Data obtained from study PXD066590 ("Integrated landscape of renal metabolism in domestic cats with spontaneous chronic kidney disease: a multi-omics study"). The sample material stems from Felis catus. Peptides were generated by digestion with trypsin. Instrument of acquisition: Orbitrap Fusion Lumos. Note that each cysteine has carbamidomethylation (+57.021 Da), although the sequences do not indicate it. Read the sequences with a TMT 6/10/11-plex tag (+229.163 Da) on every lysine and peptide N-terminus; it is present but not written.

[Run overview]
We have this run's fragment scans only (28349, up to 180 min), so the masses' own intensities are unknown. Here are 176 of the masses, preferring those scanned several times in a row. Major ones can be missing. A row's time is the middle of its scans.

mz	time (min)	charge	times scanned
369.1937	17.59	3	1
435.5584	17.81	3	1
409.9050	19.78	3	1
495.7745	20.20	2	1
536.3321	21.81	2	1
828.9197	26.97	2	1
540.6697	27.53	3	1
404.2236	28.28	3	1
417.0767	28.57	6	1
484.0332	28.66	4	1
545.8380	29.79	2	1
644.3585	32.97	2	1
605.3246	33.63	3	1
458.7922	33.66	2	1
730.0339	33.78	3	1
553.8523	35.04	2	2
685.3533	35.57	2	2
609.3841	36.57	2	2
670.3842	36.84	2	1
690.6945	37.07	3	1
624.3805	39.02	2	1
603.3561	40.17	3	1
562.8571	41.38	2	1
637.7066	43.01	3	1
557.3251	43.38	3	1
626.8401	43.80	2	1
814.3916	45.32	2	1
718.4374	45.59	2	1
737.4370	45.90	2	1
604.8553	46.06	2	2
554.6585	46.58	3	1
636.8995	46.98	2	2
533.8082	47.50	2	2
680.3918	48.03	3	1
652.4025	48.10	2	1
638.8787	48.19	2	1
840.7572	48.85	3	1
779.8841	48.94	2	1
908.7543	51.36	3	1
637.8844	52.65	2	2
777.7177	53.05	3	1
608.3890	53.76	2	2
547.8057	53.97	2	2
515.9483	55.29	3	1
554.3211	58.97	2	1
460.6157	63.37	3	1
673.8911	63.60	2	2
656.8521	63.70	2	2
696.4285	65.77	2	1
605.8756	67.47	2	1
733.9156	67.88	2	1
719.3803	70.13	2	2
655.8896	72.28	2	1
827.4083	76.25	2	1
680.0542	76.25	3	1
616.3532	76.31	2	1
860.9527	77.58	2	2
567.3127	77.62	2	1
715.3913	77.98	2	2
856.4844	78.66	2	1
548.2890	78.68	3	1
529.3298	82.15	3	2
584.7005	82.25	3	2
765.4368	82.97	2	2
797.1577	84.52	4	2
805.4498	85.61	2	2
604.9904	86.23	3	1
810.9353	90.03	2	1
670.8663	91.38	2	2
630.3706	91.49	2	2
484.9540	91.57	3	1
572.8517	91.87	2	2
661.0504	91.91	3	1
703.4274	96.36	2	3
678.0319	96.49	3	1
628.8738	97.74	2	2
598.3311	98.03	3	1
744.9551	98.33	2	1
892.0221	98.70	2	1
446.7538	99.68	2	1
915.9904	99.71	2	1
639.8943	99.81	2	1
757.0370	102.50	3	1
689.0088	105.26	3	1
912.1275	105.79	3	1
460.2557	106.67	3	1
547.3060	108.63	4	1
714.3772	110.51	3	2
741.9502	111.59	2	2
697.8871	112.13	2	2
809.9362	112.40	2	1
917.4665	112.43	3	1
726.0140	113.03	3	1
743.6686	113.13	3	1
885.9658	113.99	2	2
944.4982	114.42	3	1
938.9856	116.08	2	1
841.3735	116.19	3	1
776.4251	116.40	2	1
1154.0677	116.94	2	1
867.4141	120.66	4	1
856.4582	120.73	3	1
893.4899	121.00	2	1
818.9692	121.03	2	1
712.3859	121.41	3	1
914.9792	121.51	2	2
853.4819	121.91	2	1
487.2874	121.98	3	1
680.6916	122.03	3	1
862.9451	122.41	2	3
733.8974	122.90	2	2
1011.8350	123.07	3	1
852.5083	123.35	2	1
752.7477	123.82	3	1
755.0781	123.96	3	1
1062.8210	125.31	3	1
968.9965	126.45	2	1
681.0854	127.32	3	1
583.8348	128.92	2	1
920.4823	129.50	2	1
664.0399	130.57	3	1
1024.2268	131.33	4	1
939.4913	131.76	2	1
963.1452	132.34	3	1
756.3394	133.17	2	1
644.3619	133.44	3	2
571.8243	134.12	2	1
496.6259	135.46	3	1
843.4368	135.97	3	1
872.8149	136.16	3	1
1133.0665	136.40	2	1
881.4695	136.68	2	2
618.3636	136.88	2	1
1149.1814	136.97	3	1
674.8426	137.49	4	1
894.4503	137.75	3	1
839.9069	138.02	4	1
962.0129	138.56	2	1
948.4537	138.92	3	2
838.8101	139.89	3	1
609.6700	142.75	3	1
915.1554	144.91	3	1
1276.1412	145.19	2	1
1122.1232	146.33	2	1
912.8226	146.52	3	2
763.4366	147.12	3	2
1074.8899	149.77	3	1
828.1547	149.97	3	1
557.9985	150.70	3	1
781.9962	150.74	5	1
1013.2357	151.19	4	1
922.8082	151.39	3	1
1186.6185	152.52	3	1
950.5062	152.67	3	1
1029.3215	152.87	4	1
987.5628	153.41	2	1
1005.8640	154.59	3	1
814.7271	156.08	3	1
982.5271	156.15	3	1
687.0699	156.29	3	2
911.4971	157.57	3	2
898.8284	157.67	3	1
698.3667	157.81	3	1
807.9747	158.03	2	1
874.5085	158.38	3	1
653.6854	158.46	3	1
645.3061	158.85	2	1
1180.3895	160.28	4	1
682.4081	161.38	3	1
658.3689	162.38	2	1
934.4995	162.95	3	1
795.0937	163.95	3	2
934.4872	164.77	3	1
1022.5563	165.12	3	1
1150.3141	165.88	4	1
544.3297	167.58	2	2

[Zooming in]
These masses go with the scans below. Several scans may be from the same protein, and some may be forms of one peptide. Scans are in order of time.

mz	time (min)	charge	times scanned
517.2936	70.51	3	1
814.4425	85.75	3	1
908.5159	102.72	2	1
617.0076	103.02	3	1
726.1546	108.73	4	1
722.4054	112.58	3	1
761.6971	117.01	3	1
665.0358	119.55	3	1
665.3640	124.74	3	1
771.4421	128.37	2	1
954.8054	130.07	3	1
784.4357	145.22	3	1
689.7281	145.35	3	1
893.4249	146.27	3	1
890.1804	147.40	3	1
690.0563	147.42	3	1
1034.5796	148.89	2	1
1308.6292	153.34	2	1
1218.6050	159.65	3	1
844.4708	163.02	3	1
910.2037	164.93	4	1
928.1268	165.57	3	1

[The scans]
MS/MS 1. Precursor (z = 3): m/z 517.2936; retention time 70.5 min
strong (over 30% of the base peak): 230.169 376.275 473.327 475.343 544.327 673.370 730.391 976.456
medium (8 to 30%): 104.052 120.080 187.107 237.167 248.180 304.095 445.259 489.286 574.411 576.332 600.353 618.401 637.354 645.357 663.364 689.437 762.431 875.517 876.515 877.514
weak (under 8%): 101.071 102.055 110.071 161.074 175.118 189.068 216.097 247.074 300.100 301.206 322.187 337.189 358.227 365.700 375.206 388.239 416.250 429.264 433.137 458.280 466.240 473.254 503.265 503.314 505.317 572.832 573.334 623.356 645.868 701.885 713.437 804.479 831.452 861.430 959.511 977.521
Candidate: ASGVEGMDVVK
Match confidence: near certain
Source protein: hexokinase (HK1, A0ABI7Y7U3)
Fragment ions: {"102.06": "immonium E", "104.05": "immonium M", "161.07": "GM-CO internal", "189.07": "GM internal", "230.17": "whole tag", "247.07": "MD internal", "301.21": "b1", "304.10": "GMD internal", "376.28": "y1", "388.24": "b2", "433.14": "EGMD internal", "445.26": "b3", "475.34": "y2", "544.33": "b4", "574.41": "y3", "673.37": "b5", "689.44": "y4", "730.39": "b6", "861.43": "b7", "976.46": "b8"}

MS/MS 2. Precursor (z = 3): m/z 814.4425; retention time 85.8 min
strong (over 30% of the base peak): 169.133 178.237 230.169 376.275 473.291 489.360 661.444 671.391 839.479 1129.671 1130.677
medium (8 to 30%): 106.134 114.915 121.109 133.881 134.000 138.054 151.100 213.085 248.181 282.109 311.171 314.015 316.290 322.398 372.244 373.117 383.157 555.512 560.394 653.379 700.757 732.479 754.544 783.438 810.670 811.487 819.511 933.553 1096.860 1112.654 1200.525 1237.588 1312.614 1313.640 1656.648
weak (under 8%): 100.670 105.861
Candidate: AATPTPAPDCTPVNSATALK
Match confidence: near certain
Source protein: PH domain-containing protein (AFAP1L2, A0ABI7W395)
Fragment ions: {"213.09": "PD internal", "230.17": "whole tag", "311.17": "PVN internal", "372.24": "b2", "373.12": "PDC internal", "376.28": "y1", "473.29": "b3", "489.36": "y2", "560.39": "y3", "653.38": "b5-H2O", "661.44": "y4", "671.39": "b5", "732.48": "y5", "811.49": "a7", "819.51": "y6", "839.48": "b7", "933.55": "y7", "1112.65": "y9-NH3", "1129.67": "y9", "1130.68": "y9 M+1"}

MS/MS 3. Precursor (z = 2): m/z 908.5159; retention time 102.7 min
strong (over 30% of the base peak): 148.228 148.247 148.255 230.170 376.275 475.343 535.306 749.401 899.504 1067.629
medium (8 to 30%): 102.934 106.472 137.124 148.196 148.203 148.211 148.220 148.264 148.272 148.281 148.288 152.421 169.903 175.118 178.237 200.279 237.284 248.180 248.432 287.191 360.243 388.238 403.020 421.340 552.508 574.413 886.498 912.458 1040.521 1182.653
Candidate: GTFVDYQTTVVK
Match confidence: near certain
Source protein: Talin 2 (TLN2, A0ABI7ZL41)
Fragment ions: {"230.17": "whole tag", "287.19": "b1", "360.24": "a2", "376.28": "y1", "388.24": "b2", "475.34": "y2", "535.31": "b3", "574.41": "y3", "749.40": "b5", "899.50": "precursor-H2O^2", "912.46": "b6", "1040.52": "b7", "1067.63": "y7", "1182.65": "y8"}

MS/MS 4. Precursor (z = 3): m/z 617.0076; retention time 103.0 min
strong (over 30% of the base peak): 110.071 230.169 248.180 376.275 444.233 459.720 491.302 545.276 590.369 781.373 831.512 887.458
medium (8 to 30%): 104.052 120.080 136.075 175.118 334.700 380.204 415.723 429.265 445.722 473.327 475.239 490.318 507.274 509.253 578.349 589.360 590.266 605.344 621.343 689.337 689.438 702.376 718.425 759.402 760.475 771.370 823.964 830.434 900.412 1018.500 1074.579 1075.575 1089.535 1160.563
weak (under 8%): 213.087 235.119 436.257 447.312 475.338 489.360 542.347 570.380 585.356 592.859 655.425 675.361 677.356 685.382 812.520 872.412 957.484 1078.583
Candidate: AQLCGAGMAAVVDK
Match confidence: near certain
Source protein: hexokinase (HK1, A0ABI7Y7U3)
Fragment ions: {"104.05": "immonium M", "230.17": "whole tag", "376.28": "y1", "429.27": "b2", "491.30": "y2", "542.35": "b3", "590.37": "y3", "689.44": "y4", "702.38": "b4", "759.40": "b5", "760.48": "y5", "830.43": "b6", "831.51": "y6", "887.46": "b7", "1018.50": "b8", "1089.54": "b9", "1160.56": "b10"}

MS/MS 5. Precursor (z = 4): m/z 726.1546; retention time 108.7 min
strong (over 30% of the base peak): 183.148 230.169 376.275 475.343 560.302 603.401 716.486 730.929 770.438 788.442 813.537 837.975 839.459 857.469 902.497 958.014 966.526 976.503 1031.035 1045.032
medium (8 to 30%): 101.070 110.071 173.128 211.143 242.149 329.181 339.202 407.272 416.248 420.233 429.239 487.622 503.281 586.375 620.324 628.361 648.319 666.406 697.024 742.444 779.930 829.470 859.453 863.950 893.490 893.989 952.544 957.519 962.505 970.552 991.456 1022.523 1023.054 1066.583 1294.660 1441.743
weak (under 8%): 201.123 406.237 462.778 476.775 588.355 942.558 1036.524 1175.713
Candidate: WSGPLSLQEVDERPQHPLQVK
Match confidence: near certain
Source protein: Phosphatidylethanolamine-binding protein 1 (PEBP1, A0ABI7Z938)
Fragment ions: {"101.07": "immonium Q", "110.07": "immonium H", "173.13": "LS-CO internal", "183.15": "PL-CO internal", "201.12": "LS internal", "211.14": "PL internal", "230.17": "whole tag", "242.15": "LQ internal", "329.18": "SLQ internal", "339.20": "PLQ internal", "376.28": "y1", "407.27": "y5^2", "416.25": "b1", "475.34": "y2", "487.62": "y10^3", "503.28": "b2", "560.30": "b3", "586.38": "y3-NH3", "588.36": "y8^2", "603.40": "y3", "666.41": "y9^2", "697.02": "b16^3", "716.49": "y4", "730.93": "y10^2", "742.44": "a5", "770.44": "b5", "779.93": "y11-NH3^2", "788.44": "y11^2", "813.54": "y5", "829.47": "a6", "837.98": "y12^2", "839.46": "b6-H2O", "857.47": "b6", "863.95": "b13^2", "893.49": "y13-H2O^2", "893.99": "y13-NH3^2", "902.50": "y13^2", "942.56": "a7", "952.54": "b7-H2O", "957.52": "y14-H2O^2", "958.01": "y14-NH3^2", "966.53": "y14^2", "970.55": "b7", "976.50": "b15^2", "1036.52": "b16-NH3^2", "1045.03": "b16^2", "1066.58": "y16^2", "1175.71": "y8", "1441.74": "b11"}

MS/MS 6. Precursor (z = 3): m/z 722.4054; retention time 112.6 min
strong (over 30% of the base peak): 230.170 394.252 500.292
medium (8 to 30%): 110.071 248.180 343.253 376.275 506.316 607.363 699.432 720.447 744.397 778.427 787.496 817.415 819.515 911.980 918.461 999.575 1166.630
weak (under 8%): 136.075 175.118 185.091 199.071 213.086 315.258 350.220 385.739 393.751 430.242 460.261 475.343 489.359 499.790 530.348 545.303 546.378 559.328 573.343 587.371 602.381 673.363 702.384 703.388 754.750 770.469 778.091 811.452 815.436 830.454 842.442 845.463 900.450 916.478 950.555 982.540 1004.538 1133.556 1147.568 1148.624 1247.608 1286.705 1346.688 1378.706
Candidate: LYTLVMTDPDAPSRK
Match confidence: near certain
Source protein: Phosphatidylethanolamine-binding protein 1 (PEBP1, A0ABI7Z938)
Fragment ions: {"136.08": "immonium Y", "185.09": "PS internal", "213.09": "DP internal", "230.17": "whole tag", "315.26": "a1", "343.25": "b1", "350.22": "y4-NH3^2", "376.28": "y1", "385.74": "y5-NH3^2", "394.25": "y5^2", "500.29": "y7^2", "506.32": "b2", "602.38": "y3-NH3", "607.36": "b3", "699.43": "y4-NH3", "720.45": "b4", "770.47": "y5-NH3", "787.50": "y5", "819.52": "b5", "830.45": "y13^2", "911.98": "y14^2", "950.56": "b6", "982.54": "y7-NH3", "999.58": "y7", "1148.62": "b8-H2O", "1166.63": "b8", "1346.69": "y10", "1378.71": "b10"}

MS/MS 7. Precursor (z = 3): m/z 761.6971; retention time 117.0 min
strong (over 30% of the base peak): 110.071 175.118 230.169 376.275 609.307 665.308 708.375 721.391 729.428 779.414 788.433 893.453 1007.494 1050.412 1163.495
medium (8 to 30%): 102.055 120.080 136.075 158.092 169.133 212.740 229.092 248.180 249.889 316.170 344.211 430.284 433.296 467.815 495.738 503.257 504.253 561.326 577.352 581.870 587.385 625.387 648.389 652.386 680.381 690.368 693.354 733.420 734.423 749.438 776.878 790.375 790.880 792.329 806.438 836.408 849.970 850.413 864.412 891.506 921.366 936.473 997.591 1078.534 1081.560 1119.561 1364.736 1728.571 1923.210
Candidate: YSEVANNLIEECEQAER
Match confidence: near certain
Source protein: ERO1-like protein alpha (ERO1A, A0ABI7WGJ7)
Fragment ions: {"102.06": "immonium E", "136.08": "immonium Y", "158.09": "y1-NH3", "175.12": "y1", "230.17": "whole tag", "503.26": "y4", "609.31": "b3", "680.38": "a4", "690.37": "b4-H2O", "708.38": "b4", "779.41": "b5", "792.33": "y6", "893.45": "b6", "921.37": "y7", "1007.49": "b7", "1050.41": "y8", "1163.50": "y9"}

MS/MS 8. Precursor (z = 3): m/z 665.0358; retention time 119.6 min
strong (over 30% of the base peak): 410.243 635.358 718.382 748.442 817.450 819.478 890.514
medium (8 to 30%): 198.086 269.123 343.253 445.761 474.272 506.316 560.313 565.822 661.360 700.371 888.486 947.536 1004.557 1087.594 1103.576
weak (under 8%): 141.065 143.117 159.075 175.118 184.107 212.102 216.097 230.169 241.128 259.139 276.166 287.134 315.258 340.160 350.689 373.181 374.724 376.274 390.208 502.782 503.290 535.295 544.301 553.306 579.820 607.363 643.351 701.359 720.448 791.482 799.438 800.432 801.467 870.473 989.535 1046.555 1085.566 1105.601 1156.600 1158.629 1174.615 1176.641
Candidate: IYELAAGGTAVGTGLNTR
Match confidence: near certain
Source protein: Fumarate hydratase, mitochondrial (FH, A0ABI7WHS5)
Fragment ions: {"141.07": "GT-H2O internal", "159.08": "GT internal", "175.12": "y1", "198.09": "NT-H2O internal", "216.10": "NT internal", "230.17": "whole tag", "259.14": "y2-NH3", "276.17": "y2", "287.13": "AGGT internal", "315.26": "a1", "343.25": "b1", "350.69": "y7-H2O^2", "373.18": "y3-NH3", "390.21": "y3", "503.29": "y4", "506.32": "b2", "560.31": "y5", "607.36": "a3", "635.36": "b3", "643.35": "y6-H2O", "661.36": "y6", "700.37": "y7-H2O", "701.36": "y7-NH3", "718.38": "y7", "720.45": "a4", "748.44": "b4", "791.48": "a5", "799.44": "y8-H2O", "801.47": "b5-H2O", "817.45": "y8", "819.48": "b5", "870.47": "y9-H2O", "888.49": "y9", "890.51": "b6", "947.54": "b7", "989.54": "y10", "1004.56": "b8", "1046.56": "y11", "1085.57": "y12-H2O", "1087.59": "b9-H2O", "1103.58": "y12", "1105.60": "b9", "1156.60": "y13-H2O", "1158.63": "b10-H2O", "1174.62": "y13", "1176.64": "b10"}

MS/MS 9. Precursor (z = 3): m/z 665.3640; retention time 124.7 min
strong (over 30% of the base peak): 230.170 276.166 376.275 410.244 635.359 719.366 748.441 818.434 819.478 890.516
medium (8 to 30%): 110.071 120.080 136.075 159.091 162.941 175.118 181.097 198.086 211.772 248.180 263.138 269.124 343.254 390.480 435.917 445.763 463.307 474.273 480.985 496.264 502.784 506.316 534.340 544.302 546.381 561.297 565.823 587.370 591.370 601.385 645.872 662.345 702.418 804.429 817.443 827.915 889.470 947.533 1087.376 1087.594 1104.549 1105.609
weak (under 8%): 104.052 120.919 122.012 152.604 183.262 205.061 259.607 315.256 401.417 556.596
Compared with scan 8, the neutral mass is about 0.98 Da heavier. Shared peaks include scan 8's b3, b4, b5, b6, b7, b9, y1 and y2. Moved by the same mass: that scan's y5 to 561.30, y6 to 662.35, y7 to 719.37, y8 to 818.43, y9 to 889.47.
Candidate: IYELAAGGTAVGTGLN(deam)TR
Match confidence: near certain
Source protein: Fumarate hydratase, mitochondrial (FH, A0ABI7WHS5)
Fragment ions: {"136.08": "immonium Y", "175.12": "y1", "230.17": "whole tag", "276.17": "y2", "315.26": "a1", "343.25": "b1", "506.32": "b2", "561.30": "y5", "635.36": "b3", "662.35": "y6", "719.37": "y7", "748.44": "b4", "818.43": "y8", "819.48": "b5", "889.47": "y9", "890.52": "b6", "947.53": "b7", "1087.59": "b9-H2O", "1105.61": "b9"}

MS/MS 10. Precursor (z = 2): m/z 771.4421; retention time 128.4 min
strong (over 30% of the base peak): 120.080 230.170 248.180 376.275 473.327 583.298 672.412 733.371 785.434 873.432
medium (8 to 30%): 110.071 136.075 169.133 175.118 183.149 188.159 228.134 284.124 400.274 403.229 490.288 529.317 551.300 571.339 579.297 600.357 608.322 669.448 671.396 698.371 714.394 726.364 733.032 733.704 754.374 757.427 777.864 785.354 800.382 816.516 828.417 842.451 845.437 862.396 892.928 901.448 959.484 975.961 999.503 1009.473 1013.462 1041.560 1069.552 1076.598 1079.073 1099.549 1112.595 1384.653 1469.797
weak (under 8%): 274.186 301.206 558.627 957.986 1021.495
Candidate: YGEFFPVPK
Match confidence: near certain
Source protein: tryptophan--tRNA ligase (WARS2, A0ABI7Z8J9)
Fragment ions: {"120.08": "immonium F", "136.08": "immonium Y", "230.17": "whole tag", "376.28": "y1", "473.33": "y2", "551.30": "a3", "579.30": "b3", "669.45": "y4", "698.37": "a4", "726.36": "b4", "816.52": "y5", "845.44": "a5", "873.43": "b5", "1041.56": "a7", "1069.55": "b7"}

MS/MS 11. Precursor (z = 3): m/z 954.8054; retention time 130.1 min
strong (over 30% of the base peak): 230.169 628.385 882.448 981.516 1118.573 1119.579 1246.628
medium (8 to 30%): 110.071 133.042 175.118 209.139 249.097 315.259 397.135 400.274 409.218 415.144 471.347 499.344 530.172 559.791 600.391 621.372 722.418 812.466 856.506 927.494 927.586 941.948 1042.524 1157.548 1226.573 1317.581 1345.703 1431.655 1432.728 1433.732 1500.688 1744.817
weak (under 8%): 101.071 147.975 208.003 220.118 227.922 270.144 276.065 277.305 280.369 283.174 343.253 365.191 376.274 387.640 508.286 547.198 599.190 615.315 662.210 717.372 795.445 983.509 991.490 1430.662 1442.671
Candidate: LGVEPSDDDCISVQHVCTIVSFR
Match confidence: near certain
Source protein: hexokinase (HK1, A0ABI7Y7U3)
Fragment ions: {"101.07": "immonium Q", "110.07": "immonium H", "133.04": "immonium C(cam)", "175.12": "y1", "230.17": "whole tag", "276.07": "DC internal", "315.26": "a1", "343.25": "b1", "365.19": "VQH internal", "400.27": "b2", "409.22": "y3", "415.14": "PSDD internal", "471.35": "a3", "499.34": "b3", "508.29": "y4", "530.17": "PSDDD internal", "559.79": "y9^2", "600.39": "a4", "621.37": "y5", "628.39": "b4", "722.42": "y6", "812.47": "b6", "882.45": "y7", "927.49": "b7", "981.52": "y8", "1042.52": "b8", "1118.57": "y9", "1119.58": "y9 M+1", "1157.55": "b9", "1246.63": "y10", "1317.58": "b10", "1345.70": "y11", "1430.66": "b11", "1431.66": "b11 M+1", "1432.73": "y12", "1433.73": "y12 M+1", "1744.82": "b14"}

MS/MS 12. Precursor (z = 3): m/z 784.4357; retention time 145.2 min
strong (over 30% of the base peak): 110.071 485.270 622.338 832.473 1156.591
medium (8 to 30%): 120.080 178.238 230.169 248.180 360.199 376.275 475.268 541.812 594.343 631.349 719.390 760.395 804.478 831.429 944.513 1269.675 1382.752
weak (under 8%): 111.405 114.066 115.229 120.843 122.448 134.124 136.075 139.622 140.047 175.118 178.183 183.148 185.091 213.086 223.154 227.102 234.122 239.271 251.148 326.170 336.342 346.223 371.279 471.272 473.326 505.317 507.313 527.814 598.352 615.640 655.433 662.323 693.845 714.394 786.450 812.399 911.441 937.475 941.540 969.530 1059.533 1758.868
Candidate: TSGFPIHLLPDIAEAGSLAGR
Match confidence: near certain
Source protein: Carbohydrate kinase FGGY N-terminal domain-containing protein (A0ABI7ZVS4)
Fragment ions: {"110.07": "immonium H", "120.08": "immonium F", "175.12": "y1", "185.09": "PD-CO internal", "213.09": "PD internal", "223.15": "IH-CO internal", "230.17": "whole tag", "251.15": "IH internal", "326.17": "LPD internal", "475.27": "b3", "485.27": "b7^2", "541.81": "b8^2", "594.34": "a4", "598.35": "b9^2", "622.34": "b4", "631.35": "y7", "719.39": "b5", "760.40": "y8", "804.48": "a6", "831.43": "y9", "832.47": "b6", "941.54": "a7", "944.51": "y10", "969.53": "b7", "1059.53": "y11", "1156.59": "y12", "1269.68": "y13", "1382.75": "y14"}

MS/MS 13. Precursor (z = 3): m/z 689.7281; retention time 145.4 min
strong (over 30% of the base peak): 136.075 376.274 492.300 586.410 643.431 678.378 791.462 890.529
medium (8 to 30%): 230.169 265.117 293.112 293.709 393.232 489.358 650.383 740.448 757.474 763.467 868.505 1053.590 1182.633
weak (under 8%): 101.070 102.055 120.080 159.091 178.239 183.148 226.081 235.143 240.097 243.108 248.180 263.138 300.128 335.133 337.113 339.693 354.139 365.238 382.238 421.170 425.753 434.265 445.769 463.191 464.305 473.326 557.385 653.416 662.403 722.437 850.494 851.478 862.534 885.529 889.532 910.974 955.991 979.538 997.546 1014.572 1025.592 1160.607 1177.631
Candidate: YVWLVYEQNGPLK
Match confidence: near certain
Source protein: Phosphatidylethanolamine-binding protein 1 (PEBP1, A0ABI7Z938)
Fragment ions: {"101.07": "immonium Q", "102.06": "immonium E", "136.08": "immonium Y", "159.09": "immonium W", "230.17": "whole tag", "235.14": "VY-CO internal", "243.11": "QN internal", "263.14": "VY internal", "265.12": "YE-CO internal", "293.11": "YE internal", "293.71": "y3^2", "300.13": "QNG internal", "365.24": "a1", "376.27": "y1", "393.23": "b1", "421.17": "YEQ internal", "464.31": "a2", "489.36": "y2", "492.30": "b2", "586.41": "y3", "643.43": "y4", "650.38": "a3", "678.38": "b3", "740.45": "y5-NH3", "757.47": "y5", "763.47": "a4", "791.46": "b4", "862.53": "a5", "868.51": "y6-NH3", "885.53": "y6", "890.53": "b5", "997.55": "y7-NH3", "1014.57": "y7", "1025.59": "a6", "1053.59": "b6", "1160.61": "y8-NH3", "1177.63": "y8", "1182.63": "b7"}

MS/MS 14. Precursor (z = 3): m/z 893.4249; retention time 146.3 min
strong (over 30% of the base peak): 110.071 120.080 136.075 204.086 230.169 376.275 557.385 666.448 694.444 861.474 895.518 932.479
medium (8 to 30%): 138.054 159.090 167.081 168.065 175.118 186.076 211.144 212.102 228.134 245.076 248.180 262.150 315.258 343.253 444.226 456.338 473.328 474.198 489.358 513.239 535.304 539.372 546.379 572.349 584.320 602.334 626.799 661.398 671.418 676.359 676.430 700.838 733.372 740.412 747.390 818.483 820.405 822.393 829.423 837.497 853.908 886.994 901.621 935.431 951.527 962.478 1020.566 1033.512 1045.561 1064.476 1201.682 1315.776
Candidate: unknown

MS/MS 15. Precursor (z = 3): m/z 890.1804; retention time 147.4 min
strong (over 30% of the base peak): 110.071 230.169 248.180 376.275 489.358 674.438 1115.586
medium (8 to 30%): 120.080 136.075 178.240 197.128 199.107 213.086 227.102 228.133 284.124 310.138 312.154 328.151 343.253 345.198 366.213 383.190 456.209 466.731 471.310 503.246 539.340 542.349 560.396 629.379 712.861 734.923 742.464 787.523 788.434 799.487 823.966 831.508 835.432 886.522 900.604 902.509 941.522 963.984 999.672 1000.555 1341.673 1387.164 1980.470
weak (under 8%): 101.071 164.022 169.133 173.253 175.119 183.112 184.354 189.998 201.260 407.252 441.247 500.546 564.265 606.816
Candidate: LGAASLGSNDPETQVVLINAIK
Match confidence: near certain
Source protein: Talin 2 (TLN2, A0ABI7ZL41)
Fragment ions: {"101.07": "immonium Q", "199.11": "PE-CO internal", "213.09": "DP internal", "227.10": "PE internal", "228.13": "QV internal", "230.17": "whole tag", "310.14": "PET-H2O internal", "328.15": "PET internal", "343.25": "b1", "376.28": "y1", "456.21": "PETQ internal", "471.31": "b3", "489.36": "y2", "542.35": "b4", "560.40": "y3", "629.38": "b5", "674.44": "y4", "742.46": "b6", "787.52": "y5", "799.49": "b7", "886.52": "b8", "900.60": "y6", "999.67": "y7", "1000.56": "b9", "1115.59": "b10", "1341.67": "b12"}

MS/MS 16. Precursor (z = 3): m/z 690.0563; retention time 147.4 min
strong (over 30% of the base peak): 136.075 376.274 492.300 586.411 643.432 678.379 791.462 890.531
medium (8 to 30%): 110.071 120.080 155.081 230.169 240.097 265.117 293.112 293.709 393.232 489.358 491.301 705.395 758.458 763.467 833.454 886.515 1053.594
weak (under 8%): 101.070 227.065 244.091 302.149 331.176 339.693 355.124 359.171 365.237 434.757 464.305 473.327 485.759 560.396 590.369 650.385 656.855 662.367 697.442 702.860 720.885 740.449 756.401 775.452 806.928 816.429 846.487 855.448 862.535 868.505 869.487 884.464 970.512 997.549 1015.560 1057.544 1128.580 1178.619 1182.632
Against scan 13, the neutral mass is about 0.98 Da heavier. The peaks in common include scan 13's b5, b6, b7, y1, y2, y3, y3^2 and y4. Shifted by that mass: scan 13's y5 to 758.46, y6 to 886.52, y7 to 1015.56, y8 to 1178.62.
Candidate: YVWLVYEQN(deam)GPLK
Match confidence: near certain
Source protein: Phosphatidylethanolamine-binding protein 1 (PEBP1, A0ABI7Z938)
Fragment ions: {"101.07": "immonium Q", "136.08": "immonium Y", "155.08": "GP internal", "230.17": "whole tag", "244.09": "QN(deam) internal", "265.12": "YE-CO internal", "293.11": "YE internal", "293.71": "y3^2", "365.24": "a1", "376.27": "y1", "393.23": "b1", "464.31": "a2", "489.36": "y2", "492.30": "b2", "586.41": "y3", "643.43": "y4", "650.39": "a3", "678.38": "b3", "758.46": "y5", "763.47": "a4", "791.46": "b4", "862.54": "a5", "869.49": "y6-NH3", "886.52": "y6", "890.53": "b5", "997.55": "y7-H2O", "1015.56": "y7", "1053.59": "b6", "1178.62": "y8", "1182.63": "b7"}

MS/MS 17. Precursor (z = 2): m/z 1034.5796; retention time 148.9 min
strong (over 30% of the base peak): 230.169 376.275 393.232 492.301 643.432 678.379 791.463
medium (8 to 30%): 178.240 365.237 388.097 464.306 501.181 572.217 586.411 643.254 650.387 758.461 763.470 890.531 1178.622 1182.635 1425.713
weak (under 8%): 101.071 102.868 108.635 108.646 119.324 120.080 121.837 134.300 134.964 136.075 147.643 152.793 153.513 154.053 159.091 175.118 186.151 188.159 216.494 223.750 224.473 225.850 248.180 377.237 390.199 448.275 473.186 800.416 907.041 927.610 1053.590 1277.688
Same neutral mass as scan 16, in a different charge state. Recurring here: scan 16's b5, b6, b7, y1, y3, y4, y5 and y8.
Candidate: YVWLVYEQN(deam)GPLK
Match confidence: near certain
Source protein: Phosphatidylethanolamine-binding protein 1 (PEBP1, A0ABI7Z938)
Fragment ions: {"101.07": "immonium Q", "136.08": "immonium Y", "159.09": "immonium W", "230.17": "whole tag", "365.24": "a1", "376.28": "y1", "393.23": "b1", "464.31": "a2", "492.30": "b2", "586.41": "y3", "643.43": "y4", "650.39": "a3", "678.38": "b3", "758.46": "y5", "763.47": "a4", "791.46": "b4", "890.53": "b5", "1053.59": "b6", "1178.62": "y8", "1182.64": "b7", "1277.69": "y9", "1425.71": "b9"}

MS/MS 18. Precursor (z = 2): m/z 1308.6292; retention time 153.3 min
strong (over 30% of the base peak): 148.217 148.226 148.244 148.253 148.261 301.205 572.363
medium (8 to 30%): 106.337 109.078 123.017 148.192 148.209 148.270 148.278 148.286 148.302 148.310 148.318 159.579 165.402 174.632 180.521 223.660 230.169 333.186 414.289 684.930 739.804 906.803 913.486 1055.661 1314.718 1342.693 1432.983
Candidate: ALGTPEDGMTLCMFMQNTLTR
Match confidence: toss-up
Source protein: Ethylmalonyl-CoA decarboxylase (ECHDC1, A0ABI7XGP5), if the peptide is right
Fragment ions: {"230.17": "whole tag", "301.21": "b1", "414.29": "b2", "572.36": "b4", "913.49": "b7"}

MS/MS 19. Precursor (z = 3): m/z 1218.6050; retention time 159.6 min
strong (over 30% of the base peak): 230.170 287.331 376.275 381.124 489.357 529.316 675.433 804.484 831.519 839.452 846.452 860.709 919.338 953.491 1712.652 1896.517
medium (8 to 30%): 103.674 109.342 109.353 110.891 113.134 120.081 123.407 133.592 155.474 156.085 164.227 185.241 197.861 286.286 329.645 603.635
Candidate: ALDIGM(ox)VDEVLQSSGETECLEEAQEWLK
Match confidence: toss-up
Source protein: Ethylmalonyl-CoA decarboxylase (ECHDC1, A0ABI7XGP5), if the peptide is right
Fragment ions: {"230.17": "whole tag", "376.28": "y1", "489.36": "y2", "529.32": "b3", "675.43": "y3", "804.48": "y4", "846.45": "b6"}

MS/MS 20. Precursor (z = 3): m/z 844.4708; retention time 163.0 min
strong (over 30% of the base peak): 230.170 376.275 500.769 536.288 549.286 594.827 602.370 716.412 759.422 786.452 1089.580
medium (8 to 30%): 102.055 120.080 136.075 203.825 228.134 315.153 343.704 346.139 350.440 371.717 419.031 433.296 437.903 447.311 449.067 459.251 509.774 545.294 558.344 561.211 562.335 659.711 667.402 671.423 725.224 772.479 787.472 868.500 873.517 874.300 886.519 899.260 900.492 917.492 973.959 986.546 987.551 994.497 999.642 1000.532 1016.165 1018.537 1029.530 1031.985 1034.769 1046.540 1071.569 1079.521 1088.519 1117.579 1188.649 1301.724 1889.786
Candidate: QSILDMTAVLLACGINPEK
Match confidence: near certain
Source protein: tryptophan--tRNA ligase (WARS2, A0ABI7Z8J9)
Fragment ions: {"102.06": "immonium E", "230.17": "whole tag", "376.28": "y1", "558.34": "b3", "602.37": "y3", "671.42": "b4", "716.41": "y4", "786.45": "b5", "868.50": "y6-H2O", "886.52": "y6", "917.49": "b6", "1000.53": "b7-H2O", "1018.54": "b7", "1029.53": "y7-NH3", "1046.54": "y7", "1071.57": "b8-H2O", "1089.58": "b8", "1117.58": "y8", "1188.65": "b9", "1301.72": "b10"}

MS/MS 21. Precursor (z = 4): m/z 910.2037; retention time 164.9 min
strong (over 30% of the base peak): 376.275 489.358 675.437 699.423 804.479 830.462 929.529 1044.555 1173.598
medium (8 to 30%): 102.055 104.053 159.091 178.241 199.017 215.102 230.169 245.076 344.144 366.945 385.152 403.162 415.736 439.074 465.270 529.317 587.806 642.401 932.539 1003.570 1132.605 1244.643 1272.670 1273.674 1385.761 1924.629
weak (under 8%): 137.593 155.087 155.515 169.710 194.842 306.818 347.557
Candidate: ALDIGMVDEVLQSSGETECLEEAQEWLK
Match confidence: near certain
Source protein: Ethylmalonyl-CoA decarboxylase (ECHDC1, A0ABI7XGP5)
Fragment ions: {"102.06": "immonium E", "104.05": "immonium M", "159.09": "immonium W", "215.10": "VD internal", "230.17": "whole tag", "245.08": "DE internal", "344.14": "VDE internal", "376.28": "y1", "385.15": "ECL-H2O internal", "403.16": "ECL internal", "489.36": "y2", "529.32": "b3", "642.40": "b4", "675.44": "y3", "699.42": "b5", "804.48": "y4", "830.46": "b6", "929.53": "b7", "932.54": "y5", "1003.57": "y6", "1044.56": "b8", "1173.60": "b9", "1244.64": "y8-NH3", "1272.67": "b10", "1273.67": "b10 M+1", "1385.76": "b11"}

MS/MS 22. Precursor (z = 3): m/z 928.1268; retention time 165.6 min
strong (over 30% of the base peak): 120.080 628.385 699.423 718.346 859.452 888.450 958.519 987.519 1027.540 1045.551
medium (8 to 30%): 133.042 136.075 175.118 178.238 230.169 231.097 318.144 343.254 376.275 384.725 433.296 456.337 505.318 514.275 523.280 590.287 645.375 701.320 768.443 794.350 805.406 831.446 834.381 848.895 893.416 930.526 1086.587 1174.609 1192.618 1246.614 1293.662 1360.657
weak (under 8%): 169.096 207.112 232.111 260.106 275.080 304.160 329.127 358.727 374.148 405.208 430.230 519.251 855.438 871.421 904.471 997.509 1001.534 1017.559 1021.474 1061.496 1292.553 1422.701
Candidate: LLGDACVSFTENCVVGIQANTER
Match confidence: near certain
Source protein: Fumarate hydratase, mitochondrial (FH, A0ABI7WHS5)
Fragment ions: {"120.08": "immonium F", "133.04": "immonium C(cam)", "175.12": "y1", "230.17": "whole tag", "231.10": "TE internal", "232.11": "CV-CO internal", "260.11": "CV internal", "275.08": "NC internal", "304.16": "y2", "343.25": "b1", "374.15": "NCV internal", "405.21": "y3", "456.34": "b2", "519.25": "y4", "590.29": "y5", "628.39": "b4", "699.42": "b5", "701.32": "y6-NH3", "718.35": "y6", "859.45": "b6", "871.42": "y8-NH3", "888.45": "y8", "930.53": "a7", "958.52": "b7", "987.52": "y9", "1017.56": "a8", "1027.54": "b8-H2O", "1045.55": "b8", "1086.59": "y10", "1174.61": "b9-H2O", "1192.62": "b9", "1246.61": "y11", "1293.66": "b10", "1360.66": "y12", "1422.70": "b11"}

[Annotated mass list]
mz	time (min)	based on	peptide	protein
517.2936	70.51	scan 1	ASGVEGMDVVK	HK1
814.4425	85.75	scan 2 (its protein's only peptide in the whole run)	AATPTPAPDCTPVNSATALK	AFAP1L2 (rests on one peptide)
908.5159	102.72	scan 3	GTFVDYQTTVVK	TLN2
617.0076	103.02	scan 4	AQLCGAGMAAVVDK	HK1
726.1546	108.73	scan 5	WSGPLSLQEVDERPQHPLQVK	PEBP1
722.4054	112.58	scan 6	LYTLVMTDPDAPSRK	PEBP1
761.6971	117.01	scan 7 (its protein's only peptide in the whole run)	YSEVANNLIEECEQAER	ERO1A (rests on one peptide)
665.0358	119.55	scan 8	IYELAAGGTAVGTGLNTR	Fumarate hydratase, mitochondrial (A0ABI7WHS5)
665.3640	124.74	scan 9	IYELAAGGTAVGTGLN(deam)TR	Fumarate hydratase, mitochondrial (A0ABI7WHS5)
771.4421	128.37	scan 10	YGEFFPVPK	WARS2
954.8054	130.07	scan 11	LGVEPSDDDCISVQHVCTIVSFR	HK1
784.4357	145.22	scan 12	TSGFPIHLLPDIAEAGSLAGR	Carbohydrate kinase FGGY N-terminal domain-containing protein (A0ABI7ZVS4)
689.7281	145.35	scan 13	YVWLVYEQNGPLK	PEBP1
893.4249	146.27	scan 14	unlabelled	-
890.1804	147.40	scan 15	LGAASLGSNDPETQVVLINAIK	TLN2
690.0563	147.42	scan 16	YVWLVYEQN(deam)GPLK	PEBP1
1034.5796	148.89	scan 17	YVWLVYEQN(deam)GPLK	PEBP1
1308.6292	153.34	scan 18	ALGTPEDGMTLCMFMQNTLTR (uncertain)	ECHDC1, if the peptide is right
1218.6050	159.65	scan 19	ALDIGM(ox)VDEVLQSSGETECLEEAQEWLK (uncertain)	ECHDC1, if the peptide is right
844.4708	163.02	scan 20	QSILDMTAVLLACGINPEK	WARS2
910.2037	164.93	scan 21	ALDIGMVDEVLQSSGETECLEEAQEWLK	ECHDC1
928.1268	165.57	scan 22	LLGDACVSFTENCVVGIQANTER	Fumarate hydratase, mitochondrial (A0ABI7WHS5)

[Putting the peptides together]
- Scans 1, 4 and 11: 3 peptides of hexokinase (HK1, A0ABI7Y7U3). These scans cover residues 316-326, 498-520 and 970-983 of its 1056 residues.
- Scans 3 and 15: 2 peptides of Talin 2 (TLN2, A0ABI7ZL41). These scans cover residues 1849-1860 and 2065-2086 of its 2557 residues.
- Scans 5, 6, 13, 16 and 17: 3 peptides of Phosphatidylethanolamine-binding protein 1 (PEBP1, A0ABI7Z938). These scans cover residues 51-71, 106-120 and 163-175 of its 230 residues.
- Scans 8, 9 and 22: 2 peptides of Fumarate hydratase, mitochondrial (FH, A0ABI7WHS5). These scans cover residues 291-308 and 444-466 of its 532 residues.
- Scans 10 and 20: 2 peptides of tryptophan--tRNA ligase (WARS2, A0ABI7Z8J9). These scans cover residues 90-108 and 200-208 of its 418 residues.